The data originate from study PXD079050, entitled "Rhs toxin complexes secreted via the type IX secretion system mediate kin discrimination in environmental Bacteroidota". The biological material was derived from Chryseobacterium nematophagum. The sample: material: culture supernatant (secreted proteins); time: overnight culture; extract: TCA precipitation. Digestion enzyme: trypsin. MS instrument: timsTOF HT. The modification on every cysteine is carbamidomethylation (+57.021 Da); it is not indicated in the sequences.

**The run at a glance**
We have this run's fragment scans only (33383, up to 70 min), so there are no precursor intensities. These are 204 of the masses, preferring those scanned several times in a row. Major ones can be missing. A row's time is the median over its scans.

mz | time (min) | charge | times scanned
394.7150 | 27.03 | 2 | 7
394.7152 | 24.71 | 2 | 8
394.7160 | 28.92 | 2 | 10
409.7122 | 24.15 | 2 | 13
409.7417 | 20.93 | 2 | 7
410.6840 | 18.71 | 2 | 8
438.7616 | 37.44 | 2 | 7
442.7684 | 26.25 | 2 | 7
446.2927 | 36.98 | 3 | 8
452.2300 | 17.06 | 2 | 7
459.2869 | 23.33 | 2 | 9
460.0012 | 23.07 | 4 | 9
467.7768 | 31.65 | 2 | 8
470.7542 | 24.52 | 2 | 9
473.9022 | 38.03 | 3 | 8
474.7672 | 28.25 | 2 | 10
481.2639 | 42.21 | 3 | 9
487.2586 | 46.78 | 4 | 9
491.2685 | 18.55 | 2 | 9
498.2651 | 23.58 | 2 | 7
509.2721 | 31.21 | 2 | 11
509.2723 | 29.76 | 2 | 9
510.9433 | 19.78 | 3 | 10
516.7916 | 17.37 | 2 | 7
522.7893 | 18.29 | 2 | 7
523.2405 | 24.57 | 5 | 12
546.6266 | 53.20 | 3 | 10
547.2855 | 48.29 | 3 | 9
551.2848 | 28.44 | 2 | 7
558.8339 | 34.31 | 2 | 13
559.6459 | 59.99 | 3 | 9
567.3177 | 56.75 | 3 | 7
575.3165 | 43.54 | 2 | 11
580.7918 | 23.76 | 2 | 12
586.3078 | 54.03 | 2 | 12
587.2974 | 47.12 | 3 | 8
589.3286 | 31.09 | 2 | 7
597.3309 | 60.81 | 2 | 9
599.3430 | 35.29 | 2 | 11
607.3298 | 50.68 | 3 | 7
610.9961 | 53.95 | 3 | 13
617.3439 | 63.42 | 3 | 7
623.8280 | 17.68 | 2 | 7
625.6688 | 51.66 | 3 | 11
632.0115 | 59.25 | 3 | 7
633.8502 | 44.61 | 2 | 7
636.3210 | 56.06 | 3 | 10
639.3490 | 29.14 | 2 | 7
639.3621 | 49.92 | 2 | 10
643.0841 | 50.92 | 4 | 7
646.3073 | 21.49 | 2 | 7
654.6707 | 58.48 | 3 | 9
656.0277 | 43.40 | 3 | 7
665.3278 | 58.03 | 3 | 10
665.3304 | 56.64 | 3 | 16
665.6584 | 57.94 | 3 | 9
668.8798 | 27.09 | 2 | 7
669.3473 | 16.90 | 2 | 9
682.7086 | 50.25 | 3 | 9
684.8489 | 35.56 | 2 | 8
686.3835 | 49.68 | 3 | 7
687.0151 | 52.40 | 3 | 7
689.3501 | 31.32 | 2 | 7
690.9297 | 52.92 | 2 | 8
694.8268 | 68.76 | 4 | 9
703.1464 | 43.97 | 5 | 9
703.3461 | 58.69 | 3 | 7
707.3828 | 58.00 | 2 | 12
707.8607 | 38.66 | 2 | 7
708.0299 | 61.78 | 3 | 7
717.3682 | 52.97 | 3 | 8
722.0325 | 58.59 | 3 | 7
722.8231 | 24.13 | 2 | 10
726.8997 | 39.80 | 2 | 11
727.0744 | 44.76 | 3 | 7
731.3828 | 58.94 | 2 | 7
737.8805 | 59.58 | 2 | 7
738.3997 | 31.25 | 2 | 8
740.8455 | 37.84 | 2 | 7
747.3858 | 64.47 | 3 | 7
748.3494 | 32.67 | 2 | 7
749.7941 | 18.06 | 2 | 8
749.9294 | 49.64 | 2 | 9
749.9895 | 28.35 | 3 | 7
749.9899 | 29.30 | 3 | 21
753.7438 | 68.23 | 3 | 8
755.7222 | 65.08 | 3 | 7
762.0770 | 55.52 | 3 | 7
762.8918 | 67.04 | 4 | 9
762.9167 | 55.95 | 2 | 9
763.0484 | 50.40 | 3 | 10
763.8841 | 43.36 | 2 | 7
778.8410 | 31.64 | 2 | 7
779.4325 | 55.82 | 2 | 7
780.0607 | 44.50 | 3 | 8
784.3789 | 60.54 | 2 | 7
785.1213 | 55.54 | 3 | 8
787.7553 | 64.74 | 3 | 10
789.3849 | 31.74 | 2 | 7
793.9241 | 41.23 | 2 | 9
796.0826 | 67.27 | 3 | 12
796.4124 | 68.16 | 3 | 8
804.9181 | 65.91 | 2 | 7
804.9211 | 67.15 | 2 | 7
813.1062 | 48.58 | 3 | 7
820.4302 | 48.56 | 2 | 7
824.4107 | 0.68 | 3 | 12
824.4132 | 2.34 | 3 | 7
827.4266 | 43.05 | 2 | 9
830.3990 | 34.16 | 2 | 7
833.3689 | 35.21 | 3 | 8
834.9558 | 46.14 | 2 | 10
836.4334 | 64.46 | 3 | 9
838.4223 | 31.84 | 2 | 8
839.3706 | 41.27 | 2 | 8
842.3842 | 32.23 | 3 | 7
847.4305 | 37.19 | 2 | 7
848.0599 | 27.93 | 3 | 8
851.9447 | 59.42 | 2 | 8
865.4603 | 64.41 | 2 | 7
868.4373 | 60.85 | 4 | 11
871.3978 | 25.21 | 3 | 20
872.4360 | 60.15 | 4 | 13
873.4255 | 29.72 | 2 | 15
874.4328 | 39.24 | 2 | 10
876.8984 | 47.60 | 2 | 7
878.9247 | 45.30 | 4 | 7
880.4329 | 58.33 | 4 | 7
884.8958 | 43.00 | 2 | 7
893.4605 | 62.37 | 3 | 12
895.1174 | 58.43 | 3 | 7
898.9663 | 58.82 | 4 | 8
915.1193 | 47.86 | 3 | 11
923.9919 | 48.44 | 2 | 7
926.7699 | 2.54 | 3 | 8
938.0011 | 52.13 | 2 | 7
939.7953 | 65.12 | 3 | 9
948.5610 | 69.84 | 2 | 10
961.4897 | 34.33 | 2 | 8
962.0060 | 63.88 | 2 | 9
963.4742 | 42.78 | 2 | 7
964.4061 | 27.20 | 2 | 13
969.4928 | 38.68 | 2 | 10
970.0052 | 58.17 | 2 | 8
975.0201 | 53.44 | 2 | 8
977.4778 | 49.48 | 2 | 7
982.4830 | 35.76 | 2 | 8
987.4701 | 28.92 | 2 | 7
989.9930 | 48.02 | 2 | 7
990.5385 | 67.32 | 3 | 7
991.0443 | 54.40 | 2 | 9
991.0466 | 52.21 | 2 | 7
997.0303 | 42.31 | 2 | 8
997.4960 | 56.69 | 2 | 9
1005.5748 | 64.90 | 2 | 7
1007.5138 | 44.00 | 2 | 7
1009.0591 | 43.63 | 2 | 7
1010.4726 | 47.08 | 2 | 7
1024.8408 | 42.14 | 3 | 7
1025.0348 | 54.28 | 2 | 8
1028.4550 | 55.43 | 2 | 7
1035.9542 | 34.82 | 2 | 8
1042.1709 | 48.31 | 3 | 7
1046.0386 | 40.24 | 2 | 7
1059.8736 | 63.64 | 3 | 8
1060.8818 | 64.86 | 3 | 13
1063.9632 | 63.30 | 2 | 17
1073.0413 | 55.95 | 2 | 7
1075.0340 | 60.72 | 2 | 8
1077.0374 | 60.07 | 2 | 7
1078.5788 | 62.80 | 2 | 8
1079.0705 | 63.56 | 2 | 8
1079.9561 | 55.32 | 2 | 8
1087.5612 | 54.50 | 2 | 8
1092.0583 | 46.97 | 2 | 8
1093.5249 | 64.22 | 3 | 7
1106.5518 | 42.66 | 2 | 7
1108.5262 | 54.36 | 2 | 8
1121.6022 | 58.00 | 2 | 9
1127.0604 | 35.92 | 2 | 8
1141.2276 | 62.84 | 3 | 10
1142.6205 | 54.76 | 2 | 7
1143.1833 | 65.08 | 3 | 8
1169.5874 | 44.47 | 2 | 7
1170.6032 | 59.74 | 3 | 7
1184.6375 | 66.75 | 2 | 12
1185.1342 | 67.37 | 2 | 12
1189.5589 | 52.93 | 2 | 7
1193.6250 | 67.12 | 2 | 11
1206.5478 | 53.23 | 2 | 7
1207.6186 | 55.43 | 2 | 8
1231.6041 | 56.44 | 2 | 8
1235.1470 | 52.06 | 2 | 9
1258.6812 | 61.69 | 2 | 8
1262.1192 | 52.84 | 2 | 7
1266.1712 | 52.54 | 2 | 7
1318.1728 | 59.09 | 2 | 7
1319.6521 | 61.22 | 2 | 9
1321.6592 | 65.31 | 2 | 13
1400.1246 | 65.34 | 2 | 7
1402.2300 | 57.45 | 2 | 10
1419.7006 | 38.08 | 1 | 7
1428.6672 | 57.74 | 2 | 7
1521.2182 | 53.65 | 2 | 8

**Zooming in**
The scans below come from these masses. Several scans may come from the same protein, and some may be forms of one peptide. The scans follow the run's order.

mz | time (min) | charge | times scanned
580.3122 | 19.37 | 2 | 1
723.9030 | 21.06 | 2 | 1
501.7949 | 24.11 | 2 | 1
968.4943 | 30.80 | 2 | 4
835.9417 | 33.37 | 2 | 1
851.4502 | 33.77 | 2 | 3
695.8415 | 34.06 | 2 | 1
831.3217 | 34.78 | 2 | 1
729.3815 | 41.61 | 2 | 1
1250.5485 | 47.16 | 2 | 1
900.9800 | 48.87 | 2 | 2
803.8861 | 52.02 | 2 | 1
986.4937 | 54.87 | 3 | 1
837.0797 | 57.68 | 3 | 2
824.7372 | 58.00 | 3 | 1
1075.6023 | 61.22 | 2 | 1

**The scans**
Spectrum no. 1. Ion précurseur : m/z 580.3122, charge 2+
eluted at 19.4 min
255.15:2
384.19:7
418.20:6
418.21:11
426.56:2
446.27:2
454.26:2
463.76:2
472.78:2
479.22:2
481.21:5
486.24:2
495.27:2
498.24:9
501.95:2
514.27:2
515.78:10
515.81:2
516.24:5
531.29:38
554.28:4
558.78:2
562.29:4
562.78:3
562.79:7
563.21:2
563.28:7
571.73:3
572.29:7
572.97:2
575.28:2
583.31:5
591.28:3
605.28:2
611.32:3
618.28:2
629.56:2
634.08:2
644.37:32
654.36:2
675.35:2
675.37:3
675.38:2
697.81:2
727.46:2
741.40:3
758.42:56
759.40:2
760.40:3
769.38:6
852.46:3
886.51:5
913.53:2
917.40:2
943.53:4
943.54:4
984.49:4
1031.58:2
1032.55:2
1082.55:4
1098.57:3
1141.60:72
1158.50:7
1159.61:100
Ions assigned:
384.19	b4-H2O
418.20	y3
463.76	y8-NH3++
498.24	b5-H2O
514.27	y4-NH3
515.78	y9++
516.24	b5
531.29	y4
611.32	b6-H2O
644.37	y5
741.40	y6-NH3
758.42	y6
852.46	b8-H2O
886.51	y7
943.53	y8
1159.61	prec
Peptide call: ESGKNIIQDR
Est. probability: 0.99
Protein: Deoxynucleoside kinase (D1631_12680, A0A3M7TKJ7)

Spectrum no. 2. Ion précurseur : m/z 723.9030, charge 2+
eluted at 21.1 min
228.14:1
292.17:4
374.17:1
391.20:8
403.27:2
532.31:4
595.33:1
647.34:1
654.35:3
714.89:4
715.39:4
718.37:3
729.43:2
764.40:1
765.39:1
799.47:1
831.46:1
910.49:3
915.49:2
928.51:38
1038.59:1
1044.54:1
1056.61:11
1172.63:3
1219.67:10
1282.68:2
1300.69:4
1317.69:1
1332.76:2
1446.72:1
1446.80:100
Ions assigned:
403.27	y3
532.31	y4
714.89	prec-H2O++
715.39	prec-NH3++
915.49	b8
1044.54	b9
1172.63	b10
1282.68	b11-H2O
1300.69	b11
1446.80	prec
Peptide call: IDITTRQSEKQK
Est. probability: 0.80
Protein: NADH-quinone oxidoreductase subunit I (nuoI, A0A3M7LFL3), if the peptide is right

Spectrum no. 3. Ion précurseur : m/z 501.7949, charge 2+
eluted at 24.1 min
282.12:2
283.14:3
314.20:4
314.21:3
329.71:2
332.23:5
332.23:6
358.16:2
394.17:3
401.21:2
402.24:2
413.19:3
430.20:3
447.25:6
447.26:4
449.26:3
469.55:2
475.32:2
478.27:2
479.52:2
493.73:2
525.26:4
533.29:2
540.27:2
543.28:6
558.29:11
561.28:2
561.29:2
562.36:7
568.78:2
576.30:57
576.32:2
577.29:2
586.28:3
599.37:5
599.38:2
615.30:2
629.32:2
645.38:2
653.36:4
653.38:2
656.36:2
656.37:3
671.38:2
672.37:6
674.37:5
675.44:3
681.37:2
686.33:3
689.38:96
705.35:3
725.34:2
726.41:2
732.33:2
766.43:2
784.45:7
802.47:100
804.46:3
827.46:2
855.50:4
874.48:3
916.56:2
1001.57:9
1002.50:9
Ions assigned:
314.20	b3
332.23	y3
358.16	internal IED
447.25	y4
558.29	y5-H2O
576.30	y5
653.36	b6-H2O
671.38	y6-H2O
689.38	y6
784.45	y7-H2O
802.47	y7
Peptide call: SLLIEDGKK
Est. probability: 0.99
Protein: MBL fold metallo-hydrolase (D1631_17405, A0A3M7TKA9)

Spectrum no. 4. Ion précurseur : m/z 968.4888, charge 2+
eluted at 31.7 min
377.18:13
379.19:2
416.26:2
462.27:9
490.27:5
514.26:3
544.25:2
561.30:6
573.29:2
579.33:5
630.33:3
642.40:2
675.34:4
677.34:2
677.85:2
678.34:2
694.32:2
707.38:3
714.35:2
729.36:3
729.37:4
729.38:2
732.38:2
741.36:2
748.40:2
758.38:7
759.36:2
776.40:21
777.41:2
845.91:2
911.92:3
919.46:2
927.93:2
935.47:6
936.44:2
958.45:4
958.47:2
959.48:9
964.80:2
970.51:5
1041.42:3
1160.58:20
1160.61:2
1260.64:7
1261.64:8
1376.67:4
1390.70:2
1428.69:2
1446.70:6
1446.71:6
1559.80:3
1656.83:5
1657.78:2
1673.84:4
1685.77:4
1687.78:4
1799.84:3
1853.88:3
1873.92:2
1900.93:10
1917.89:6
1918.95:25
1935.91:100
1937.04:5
Ions assigned:
377.18	b3
416.26	y3
462.27	a4
490.27	b4
561.30	b5
579.33	y4
675.34	b6
707.38	y5
748.40	a7
758.38	b7-H2O
759.36	b7-NH3
776.40	b7
935.47	y7
959.48	prec-H2O++
1160.58	y9
1261.64	y10
1428.69	y12-H2O
1446.71	y12
1559.80	y13
1656.83	y14-NH3
1673.84	y14
Peptide call: VYNIANTPQNNQYIQR
Est. probability: 0.99
Protein: Protein glutaminase domain-containing protein (D1632_12140, A0A3M7L8S4)

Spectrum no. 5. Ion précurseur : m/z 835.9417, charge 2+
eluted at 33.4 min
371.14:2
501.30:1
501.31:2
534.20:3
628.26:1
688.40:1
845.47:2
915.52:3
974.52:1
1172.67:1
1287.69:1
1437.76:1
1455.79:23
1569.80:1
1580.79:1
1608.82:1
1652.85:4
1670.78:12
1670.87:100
Ions assigned:
628.26	b6
688.40	y6
915.52	y8
1172.67	y10
1287.69	y11
1437.76	y13-H2O
1455.79	y13
1569.80	y14
1670.87	prec
Peptide call: TNPADEKNLIELGTR
Est. probability: 0.99
Protein: MBL fold metallo-hydrolase (D1631_17405, A0A3M7TKA9)

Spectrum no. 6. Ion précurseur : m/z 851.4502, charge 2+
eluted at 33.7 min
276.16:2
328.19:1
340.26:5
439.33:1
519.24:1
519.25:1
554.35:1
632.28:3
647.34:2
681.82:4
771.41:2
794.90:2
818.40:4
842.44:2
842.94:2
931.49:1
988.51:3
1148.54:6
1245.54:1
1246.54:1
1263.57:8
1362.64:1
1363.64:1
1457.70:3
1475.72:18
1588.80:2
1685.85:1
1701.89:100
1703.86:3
Ions assigned:
276.16	y2
328.19	internal LVD
340.26	b3
439.33	b4
519.24	y4
554.35	b5
632.28	y11++
647.34	y5
681.82	y12++
771.41	b7
794.90	y14++
818.40	y7
842.44	prec-H2O++
842.94	prec-NH3++
931.49	y8
988.51	y9
1148.54	y10
1246.54	y11-NH3
1263.57	y11
1362.64	y12
1363.64	y12 13C
1457.70	y13-H2O
1475.72	y13
1588.80	y14
1701.89	prec
Peptide call: LILVDCGLGNKQDEK
Est. probability: 0.99
Protein: MBL fold metallo-hydrolase (D1631_17405, A0A3M7TKA9)

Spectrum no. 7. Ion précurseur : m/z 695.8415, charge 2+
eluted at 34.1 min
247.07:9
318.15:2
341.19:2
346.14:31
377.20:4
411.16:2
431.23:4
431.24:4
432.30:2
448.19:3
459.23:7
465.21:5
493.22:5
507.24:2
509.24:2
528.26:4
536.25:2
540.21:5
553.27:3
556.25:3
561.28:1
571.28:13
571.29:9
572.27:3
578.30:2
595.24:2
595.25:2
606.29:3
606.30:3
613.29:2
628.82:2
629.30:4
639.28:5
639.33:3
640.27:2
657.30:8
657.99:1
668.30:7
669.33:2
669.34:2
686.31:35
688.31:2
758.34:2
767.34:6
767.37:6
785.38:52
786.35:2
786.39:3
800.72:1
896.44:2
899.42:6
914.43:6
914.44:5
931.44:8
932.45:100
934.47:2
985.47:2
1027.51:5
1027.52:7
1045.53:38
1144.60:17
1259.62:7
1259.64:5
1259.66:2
Ions assigned:
247.07	b2
318.15	a3
346.14	b3
377.20	y3
411.16	internal DGHT
459.23	b4
553.27	y5-H2O
571.29	y5
578.30	a5
606.30	b5
668.30	y6-H2O
686.31	y6
767.37	y7-H2O
785.38	y7
914.44	y8-H2O
932.45	y8
1027.52	y9-H2O
1045.53	y9
1144.60	y10
1259.62	y11
Peptide call: MDVIFVDGHTEK
Est. probability: 0.99
Protein: MBL fold metallo-hydrolase (D1631_17405, A0A3M7TKA9)

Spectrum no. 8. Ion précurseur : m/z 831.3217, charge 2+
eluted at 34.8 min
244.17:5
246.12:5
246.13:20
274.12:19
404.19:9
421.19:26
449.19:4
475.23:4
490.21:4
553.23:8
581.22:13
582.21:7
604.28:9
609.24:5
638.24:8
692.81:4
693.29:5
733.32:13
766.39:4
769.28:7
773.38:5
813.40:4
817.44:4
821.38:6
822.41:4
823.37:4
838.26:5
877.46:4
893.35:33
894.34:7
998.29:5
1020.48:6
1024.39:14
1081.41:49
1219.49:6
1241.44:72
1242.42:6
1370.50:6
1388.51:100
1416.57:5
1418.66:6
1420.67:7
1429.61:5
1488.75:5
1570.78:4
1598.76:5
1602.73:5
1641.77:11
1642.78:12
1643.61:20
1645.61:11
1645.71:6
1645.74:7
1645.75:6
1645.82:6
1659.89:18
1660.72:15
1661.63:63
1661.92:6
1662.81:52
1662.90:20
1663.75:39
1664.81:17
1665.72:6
Ions assigned:
244.17	y2
246.13	a2
274.12	b2
404.19	y3
421.19	b3
475.23	y4
553.23	a4
581.22	b4
604.28	y5
638.24	b5
733.32	y6
769.28	b6
893.35	y7
1024.39	y8
1081.41	y9
1241.44	y10
1370.50	y11-H2O
1388.51	y11
1661.63	prec
Peptide call: CIFCGMCEEACPK
Est. probability: 0.99
Protein: NADH-quinone oxidoreductase subunit I (nuoI, A0A3M7LFL3)

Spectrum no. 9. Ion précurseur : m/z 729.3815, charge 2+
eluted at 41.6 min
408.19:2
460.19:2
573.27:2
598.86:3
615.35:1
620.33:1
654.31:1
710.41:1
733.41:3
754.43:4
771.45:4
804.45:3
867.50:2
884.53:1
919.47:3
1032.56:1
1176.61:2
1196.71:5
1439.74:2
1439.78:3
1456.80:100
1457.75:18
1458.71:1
Ions assigned:
408.19	b5-H2O
620.33	y5
654.31	b7
733.41	y6
804.45	y7
919.47	y8
1032.56	y9
1176.61	y11
1457.75	prec
Peptide call: [Gln->pyro-Glu]-QGIGSLDALTDKEK
Est. probability: 0.45
Not ruled out: [Gln->pyro-Glu]-QGLGSLDALTDKEK, 0.45
These differ only by I and L, which have the same mass.
Protein: Iron-regulated protein (D1631_12755, A0A3M7TGN1)

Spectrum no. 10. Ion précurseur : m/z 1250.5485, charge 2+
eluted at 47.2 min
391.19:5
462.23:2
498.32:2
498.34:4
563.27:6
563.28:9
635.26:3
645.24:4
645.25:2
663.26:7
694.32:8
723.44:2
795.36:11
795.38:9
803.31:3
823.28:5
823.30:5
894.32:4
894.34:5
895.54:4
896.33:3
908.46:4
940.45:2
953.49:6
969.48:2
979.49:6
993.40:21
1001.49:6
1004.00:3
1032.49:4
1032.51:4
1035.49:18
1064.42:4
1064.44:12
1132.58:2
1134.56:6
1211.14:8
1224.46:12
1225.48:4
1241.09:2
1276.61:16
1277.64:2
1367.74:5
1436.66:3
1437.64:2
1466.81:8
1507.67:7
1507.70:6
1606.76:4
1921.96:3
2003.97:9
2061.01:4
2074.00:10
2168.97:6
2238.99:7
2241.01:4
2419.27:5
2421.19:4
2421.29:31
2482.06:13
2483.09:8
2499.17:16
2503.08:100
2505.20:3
Ions assigned:
391.19	y3
462.23	y4
563.28	y5
635.26	a6
645.24	b6-H2O
663.26	b6
694.32	y6
795.36	y7
823.28	b7
894.32	b8
908.46	y8
979.49	y9
993.40	b9
1064.44	b10
1224.46	b11
1276.61	y12
1436.66	y13
1507.70	y14
1606.76	y15
2238.99	y21
Peptide call: CTACGLCAVACPAEAITMTASER
Est. probability: 0.99
Protein: NADH-quinone oxidoreductase subunit I (nuoI, A0A3M7LFL3)

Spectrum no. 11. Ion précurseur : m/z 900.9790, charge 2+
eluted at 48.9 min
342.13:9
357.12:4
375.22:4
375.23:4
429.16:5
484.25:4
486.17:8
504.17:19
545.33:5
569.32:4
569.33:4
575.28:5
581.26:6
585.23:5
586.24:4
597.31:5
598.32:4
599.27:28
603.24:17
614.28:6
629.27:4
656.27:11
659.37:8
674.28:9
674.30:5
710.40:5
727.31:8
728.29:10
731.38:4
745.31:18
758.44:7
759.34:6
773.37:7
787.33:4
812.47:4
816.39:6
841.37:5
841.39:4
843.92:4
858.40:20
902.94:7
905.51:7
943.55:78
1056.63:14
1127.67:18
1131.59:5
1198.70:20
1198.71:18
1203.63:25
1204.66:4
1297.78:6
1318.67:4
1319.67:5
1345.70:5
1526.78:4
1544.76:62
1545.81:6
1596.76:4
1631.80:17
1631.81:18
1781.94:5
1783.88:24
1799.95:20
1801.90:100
Ions assigned:
357.12	b3-H2O
486.17	b4-H2O
504.17	b4
585.23	b5-H2O
603.24	b5
656.27	b6-H2O
674.28	b6
727.31	b7-H2O
728.29	b7-NH3
745.31	b7
841.37	b8-NH3
858.40	b8
943.55	y9
1056.63	y10
1127.67	y11
1198.71	y12
1297.78	y13
Peptide call: EMNEVAAIPTDVAIISK
Est. probability: 0.90
Protein: Protein glutaminase domain-containing protein (D1632_12140, A0A3M7L8S4)
Probably mixed in: IGSPEDPSNFVNAVIDK/2 at m/z 901.46, with y3 375.23, y5 545.33, b6 599.27, y6 659.37, y7 758.44, y8 905.51, y11 1203.63, y12 1318.67, y14 1544.76, y15 1631.80

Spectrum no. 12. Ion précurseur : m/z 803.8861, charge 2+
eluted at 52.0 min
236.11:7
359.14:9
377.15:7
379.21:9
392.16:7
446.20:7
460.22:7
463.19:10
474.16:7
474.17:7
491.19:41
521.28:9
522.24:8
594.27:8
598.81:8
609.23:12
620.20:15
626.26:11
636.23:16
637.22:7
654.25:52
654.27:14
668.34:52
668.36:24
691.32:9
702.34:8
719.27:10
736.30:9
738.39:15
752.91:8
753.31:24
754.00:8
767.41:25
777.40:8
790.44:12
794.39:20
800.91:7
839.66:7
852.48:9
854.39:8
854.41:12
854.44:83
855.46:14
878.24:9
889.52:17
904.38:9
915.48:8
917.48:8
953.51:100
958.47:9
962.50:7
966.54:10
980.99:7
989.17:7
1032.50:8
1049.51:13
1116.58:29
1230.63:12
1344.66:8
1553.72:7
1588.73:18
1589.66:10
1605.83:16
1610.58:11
Ions assigned:
359.14	b3-H2O
377.15	b3
392.16	internal NNY
463.19	a4
474.16	b4-NH3
491.19	b4
521.28	y4
522.24	internal FNLM[Oxidation]
626.26	a5
637.22	b5-NH3
654.25	b5
668.34	y5
753.31	b6
767.41	y6
854.44	y7
889.52	y8-CH4SO
953.51	y8
1116.58	y9
1230.63	y10
1344.66	y11
Peptide call: DFNNYVSVFNLM[Oxidation]K
Est. probability: 0.99
Protein: Deoxynucleoside kinase (D1631_12680, A0A3M7TKJ7)

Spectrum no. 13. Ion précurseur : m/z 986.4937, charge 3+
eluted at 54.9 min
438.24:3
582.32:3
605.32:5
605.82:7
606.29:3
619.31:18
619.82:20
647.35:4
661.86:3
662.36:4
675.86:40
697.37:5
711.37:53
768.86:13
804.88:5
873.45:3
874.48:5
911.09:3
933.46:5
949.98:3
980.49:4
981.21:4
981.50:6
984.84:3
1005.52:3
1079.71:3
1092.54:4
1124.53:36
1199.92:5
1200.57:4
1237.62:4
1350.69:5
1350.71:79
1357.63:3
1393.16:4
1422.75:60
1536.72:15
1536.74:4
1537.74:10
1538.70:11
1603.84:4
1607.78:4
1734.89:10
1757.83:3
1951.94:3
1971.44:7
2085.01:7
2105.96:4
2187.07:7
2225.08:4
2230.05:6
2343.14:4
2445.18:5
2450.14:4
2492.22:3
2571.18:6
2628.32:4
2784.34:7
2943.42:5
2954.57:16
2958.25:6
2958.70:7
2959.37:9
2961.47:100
Ions assigned:
619.31	b11++
619.82	b11++ 13C
647.35	y5
675.86	b12++
711.37	b13++
768.86	y13++
874.48	y7
933.46	b17++
980.49	prec-H2O+++
1005.52	y8
1092.54	y9
1124.53	b10
1237.62	b11
1350.71	b12
1536.72	y13
1607.78	y14
1734.89	b16
2187.07	y19
2343.14	y21
2571.18	b23
2628.32	y23
Peptide call: ITDREGVTHDIIAPTDMSMNLMEVIR
Est. probability: 0.99
Protein: Ferredoxin (D1632_15230, A0A3M7L9L7)

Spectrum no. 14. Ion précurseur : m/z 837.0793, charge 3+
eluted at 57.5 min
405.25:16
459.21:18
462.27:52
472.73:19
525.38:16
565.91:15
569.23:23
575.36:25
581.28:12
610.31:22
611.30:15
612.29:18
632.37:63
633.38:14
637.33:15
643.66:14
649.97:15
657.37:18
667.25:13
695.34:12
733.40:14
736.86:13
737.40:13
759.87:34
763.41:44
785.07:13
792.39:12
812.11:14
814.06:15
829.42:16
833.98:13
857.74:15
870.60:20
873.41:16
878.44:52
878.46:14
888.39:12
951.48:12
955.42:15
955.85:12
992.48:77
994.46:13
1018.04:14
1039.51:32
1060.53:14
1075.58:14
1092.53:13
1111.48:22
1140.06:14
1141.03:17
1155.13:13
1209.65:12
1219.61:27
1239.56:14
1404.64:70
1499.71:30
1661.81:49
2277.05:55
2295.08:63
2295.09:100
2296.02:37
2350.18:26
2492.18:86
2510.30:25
Ions assigned:
462.27	y4
575.36	y5
581.28	b10++
610.31	y11++
632.37	y6
763.41	y7
878.44	y8
992.48	y9
1219.61	y11
1404.64	b12
1499.71	b13-H2O
1661.81	y15-H2O
2277.05	y20-H2O
2295.08	y20
Peptide call: TIYEDAHIFAENLNDMGLLSSR
Est. probability: 0.90
Protein: Deoxynucleoside kinase (D1631_12680, A0A3M7TKJ7)

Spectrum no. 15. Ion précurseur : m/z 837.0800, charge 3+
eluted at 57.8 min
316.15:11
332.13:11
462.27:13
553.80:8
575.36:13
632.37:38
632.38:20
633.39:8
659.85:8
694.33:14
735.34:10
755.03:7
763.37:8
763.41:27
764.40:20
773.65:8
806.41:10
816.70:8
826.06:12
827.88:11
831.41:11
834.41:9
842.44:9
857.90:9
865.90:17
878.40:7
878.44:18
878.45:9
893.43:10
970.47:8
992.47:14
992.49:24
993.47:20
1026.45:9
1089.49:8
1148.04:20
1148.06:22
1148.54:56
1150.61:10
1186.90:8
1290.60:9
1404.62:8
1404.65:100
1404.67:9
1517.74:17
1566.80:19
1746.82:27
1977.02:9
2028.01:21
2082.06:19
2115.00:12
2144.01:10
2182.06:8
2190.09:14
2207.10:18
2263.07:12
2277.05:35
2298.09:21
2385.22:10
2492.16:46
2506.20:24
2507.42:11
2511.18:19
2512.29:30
The same precursor as scan 14 and at about the same time. Recurring here: that scan's b12, y4, y5, y6, y7, y8 and y9.
Ions assigned:
462.27	y4
575.36	y5
632.37	y6
763.41	y7
831.41	prec-NH3+++
878.44	y8
992.49	y9
993.47	y18-NH3++
1148.04	y20++
1290.60	b11
1404.65	b12
1517.74	b13
1746.82	b15
2115.00	y19-NH3
2144.01	b19-NH3
2277.05	y20-H2O
Peptide call: TIYEDAHIFAENLNDMGLLSSR
Est. probability: 0.90
Protein: Deoxynucleoside kinase (D1631_12680, A0A3M7TKJ7)

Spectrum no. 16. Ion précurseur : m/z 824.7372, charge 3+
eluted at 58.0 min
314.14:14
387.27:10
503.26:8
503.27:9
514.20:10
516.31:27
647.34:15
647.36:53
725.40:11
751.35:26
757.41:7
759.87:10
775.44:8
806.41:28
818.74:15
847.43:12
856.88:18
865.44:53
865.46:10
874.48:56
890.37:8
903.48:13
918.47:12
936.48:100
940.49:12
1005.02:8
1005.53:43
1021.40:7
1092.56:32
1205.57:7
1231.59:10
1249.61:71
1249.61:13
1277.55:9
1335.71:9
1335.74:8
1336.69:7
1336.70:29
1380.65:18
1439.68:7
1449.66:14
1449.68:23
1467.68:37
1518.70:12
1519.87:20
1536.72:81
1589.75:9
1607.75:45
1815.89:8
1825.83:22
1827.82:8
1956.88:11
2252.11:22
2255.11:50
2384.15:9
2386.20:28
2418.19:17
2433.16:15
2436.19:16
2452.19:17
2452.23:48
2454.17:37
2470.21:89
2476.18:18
Compared with scan 13, this peptide measures about 485.27 Da lighter. Recurring here: that scan's y5, y7, y8, y9, y13 and y14. Moved by the same mass: scan 13's b12 to 865.44 (b8 here), b16 to 1249.61 (b12 here).
Ions assigned:
314.14	internal PTD
387.27	y3
503.27	y8++
516.31	y4
647.36	y5
759.87	y13-H2O++
818.74	prec-H2O+++
847.43	b8-H2O
856.88	b16++
865.44	b8
874.48	y7
918.47	b9-H2O
936.48	b9
1005.53	y8
1092.56	y9
1205.57	y10-H2O
1231.59	b12-H2O
1249.61	b12
1380.65	b13
1439.68	y12
1449.66	b14-H2O
1467.68	b14
1518.70	y13-H2O
1536.72	y13
1589.75	y14-H2O
1607.75	y14
1815.89	y16-H2O
1825.83	b17
1956.88	b18
Peptide call: EGVTHDIIAPTDMSMNLMEVIR
Est. probability: 0.99
Protein: Ferredoxin (D1632_15230, A0A3M7L9L7)

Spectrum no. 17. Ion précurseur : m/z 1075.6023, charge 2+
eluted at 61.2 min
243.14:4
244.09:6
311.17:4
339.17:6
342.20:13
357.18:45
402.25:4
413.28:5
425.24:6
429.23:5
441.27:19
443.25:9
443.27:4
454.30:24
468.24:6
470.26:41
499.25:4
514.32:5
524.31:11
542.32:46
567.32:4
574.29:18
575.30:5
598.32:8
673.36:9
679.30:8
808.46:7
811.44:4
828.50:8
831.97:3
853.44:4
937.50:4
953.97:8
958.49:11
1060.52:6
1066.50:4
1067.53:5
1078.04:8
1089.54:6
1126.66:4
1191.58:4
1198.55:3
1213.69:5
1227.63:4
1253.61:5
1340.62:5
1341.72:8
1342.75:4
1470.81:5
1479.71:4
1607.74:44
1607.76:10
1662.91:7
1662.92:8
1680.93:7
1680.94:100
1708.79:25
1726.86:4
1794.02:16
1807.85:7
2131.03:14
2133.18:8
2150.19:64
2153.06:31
Ions assigned:
244.09	b2
339.17	b3-H2O
357.18	b3
454.30	y4
468.24	internal PLQE
470.26	b4
567.32	b5
808.46	b7
828.50	y7
831.97	y15-H2O++
937.50	b8
1126.66	y10
1191.58	b11-H2O
1213.69	y11
1342.75	y12
1470.81	y13
1662.92	y15-H2O
1680.93	y15
1794.02	y16
2150.19	prec
Peptide call: ENIIPLQESGQLNFLPLPK
Est. probability: 0.95
Protein: MBL fold metallo-hydrolase (D1631_17405, A0A3M7TKA9)
Probably mixed in: LEVVTPEEYMGDIVGDLNR/2 at m/z 1075.03, with y3 402.25, b4 441.27, b5 542.32, y5 574.29, y6 673.36, y9 958.49, b9 1060.52, y10 1089.54, y14 1607.74, y15 1708.79, y16 1807.85

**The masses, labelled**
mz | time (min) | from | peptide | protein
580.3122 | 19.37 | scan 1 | ESGKNIIQDR | Deoxynucleoside kinase (A0A3M7TKJ7)
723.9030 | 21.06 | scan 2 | IDITTRQSEKQK (uncertain) | nuoI, if the peptide is right
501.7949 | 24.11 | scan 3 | SLLIEDGKK | MBL fold metallo-hydrolase (A0A3M7TKA9)
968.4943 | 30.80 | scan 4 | VYNIANTPQNNQYIQR | Protein glutaminase domain-containing protein (A0A3M7L8S4)
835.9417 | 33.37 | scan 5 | TNPADEKNLIELGTR | MBL fold metallo-hydrolase (A0A3M7TKA9)
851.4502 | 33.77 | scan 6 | LILVDCGLGNKQDEK | MBL fold metallo-hydrolase (A0A3M7TKA9)
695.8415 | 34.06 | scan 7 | MDVIFVDGHTEK | MBL fold metallo-hydrolase (A0A3M7TKA9)
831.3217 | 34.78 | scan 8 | CIFCGMCEEACPK | nuoI
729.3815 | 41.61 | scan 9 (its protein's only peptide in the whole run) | [Gln->pyro-Glu]-QGIGSLDALTDKEK (I or L uncertain) | Iron-regulated protein (A0A3M7TGN1) (rests on one peptide)
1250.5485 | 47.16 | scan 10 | CTACGLCAVACPAEAITMTASER | nuoI
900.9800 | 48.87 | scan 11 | EMNEVAAIPTDVAIISK | Protein glutaminase domain-containing protein (A0A3M7L8S4)
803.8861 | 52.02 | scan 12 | DFNNYVSVFNLM[Oxidation]K | Deoxynucleoside kinase (A0A3M7TKJ7)
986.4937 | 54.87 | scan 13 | ITDREGVTHDIIAPTDMSMNLMEVIR | Ferredoxin (A0A3M7L9L7)
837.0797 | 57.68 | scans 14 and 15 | TIYEDAHIFAENLNDMGLLSSR | Deoxynucleoside kinase (A0A3M7TKJ7)
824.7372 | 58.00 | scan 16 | EGVTHDIIAPTDMSMNLMEVIR | Ferredoxin (A0A3M7L9L7)
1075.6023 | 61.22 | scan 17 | ENIIPLQESGQLNFLPLPK | MBL fold metallo-hydrolase (A0A3M7TKA9)

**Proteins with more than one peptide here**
- Scans 1, 12, 14 and 15: 3 peptides of Deoxynucleoside kinase (D1631_12680, A0A3M7TKJ7). These scans cover residues 70-114 of its 204 residues.
- Scans 3, 5, 6, 7 and 17: 5 peptides of MBL fold metallo-hydrolase (D1631_17405, A0A3M7TKA9). These scans cover residues 30-68, 154-172 and 184-195 of its 288 residues.
- Scans 4 and 11: 2 peptides of Protein glutaminase domain-containing protein (D1632_12140, A0A3M7L8S4). These scans cover residues 24-40 and 70-85 of its 322 residues.
- Scans 8 and 10: 2 peptides of NADH-quinone oxidoreductase subunit I (nuoI, A0A3M7LFL3). These scans cover residues 77-99 and 123-135 of its 184 residues. Scan 2 may belong here too.
- Scans 13 and 16: 2 peptides of Ferredoxin (D1632_15230, A0A3M7L9L7). These scans cover residues 8-33 of its 109 residues.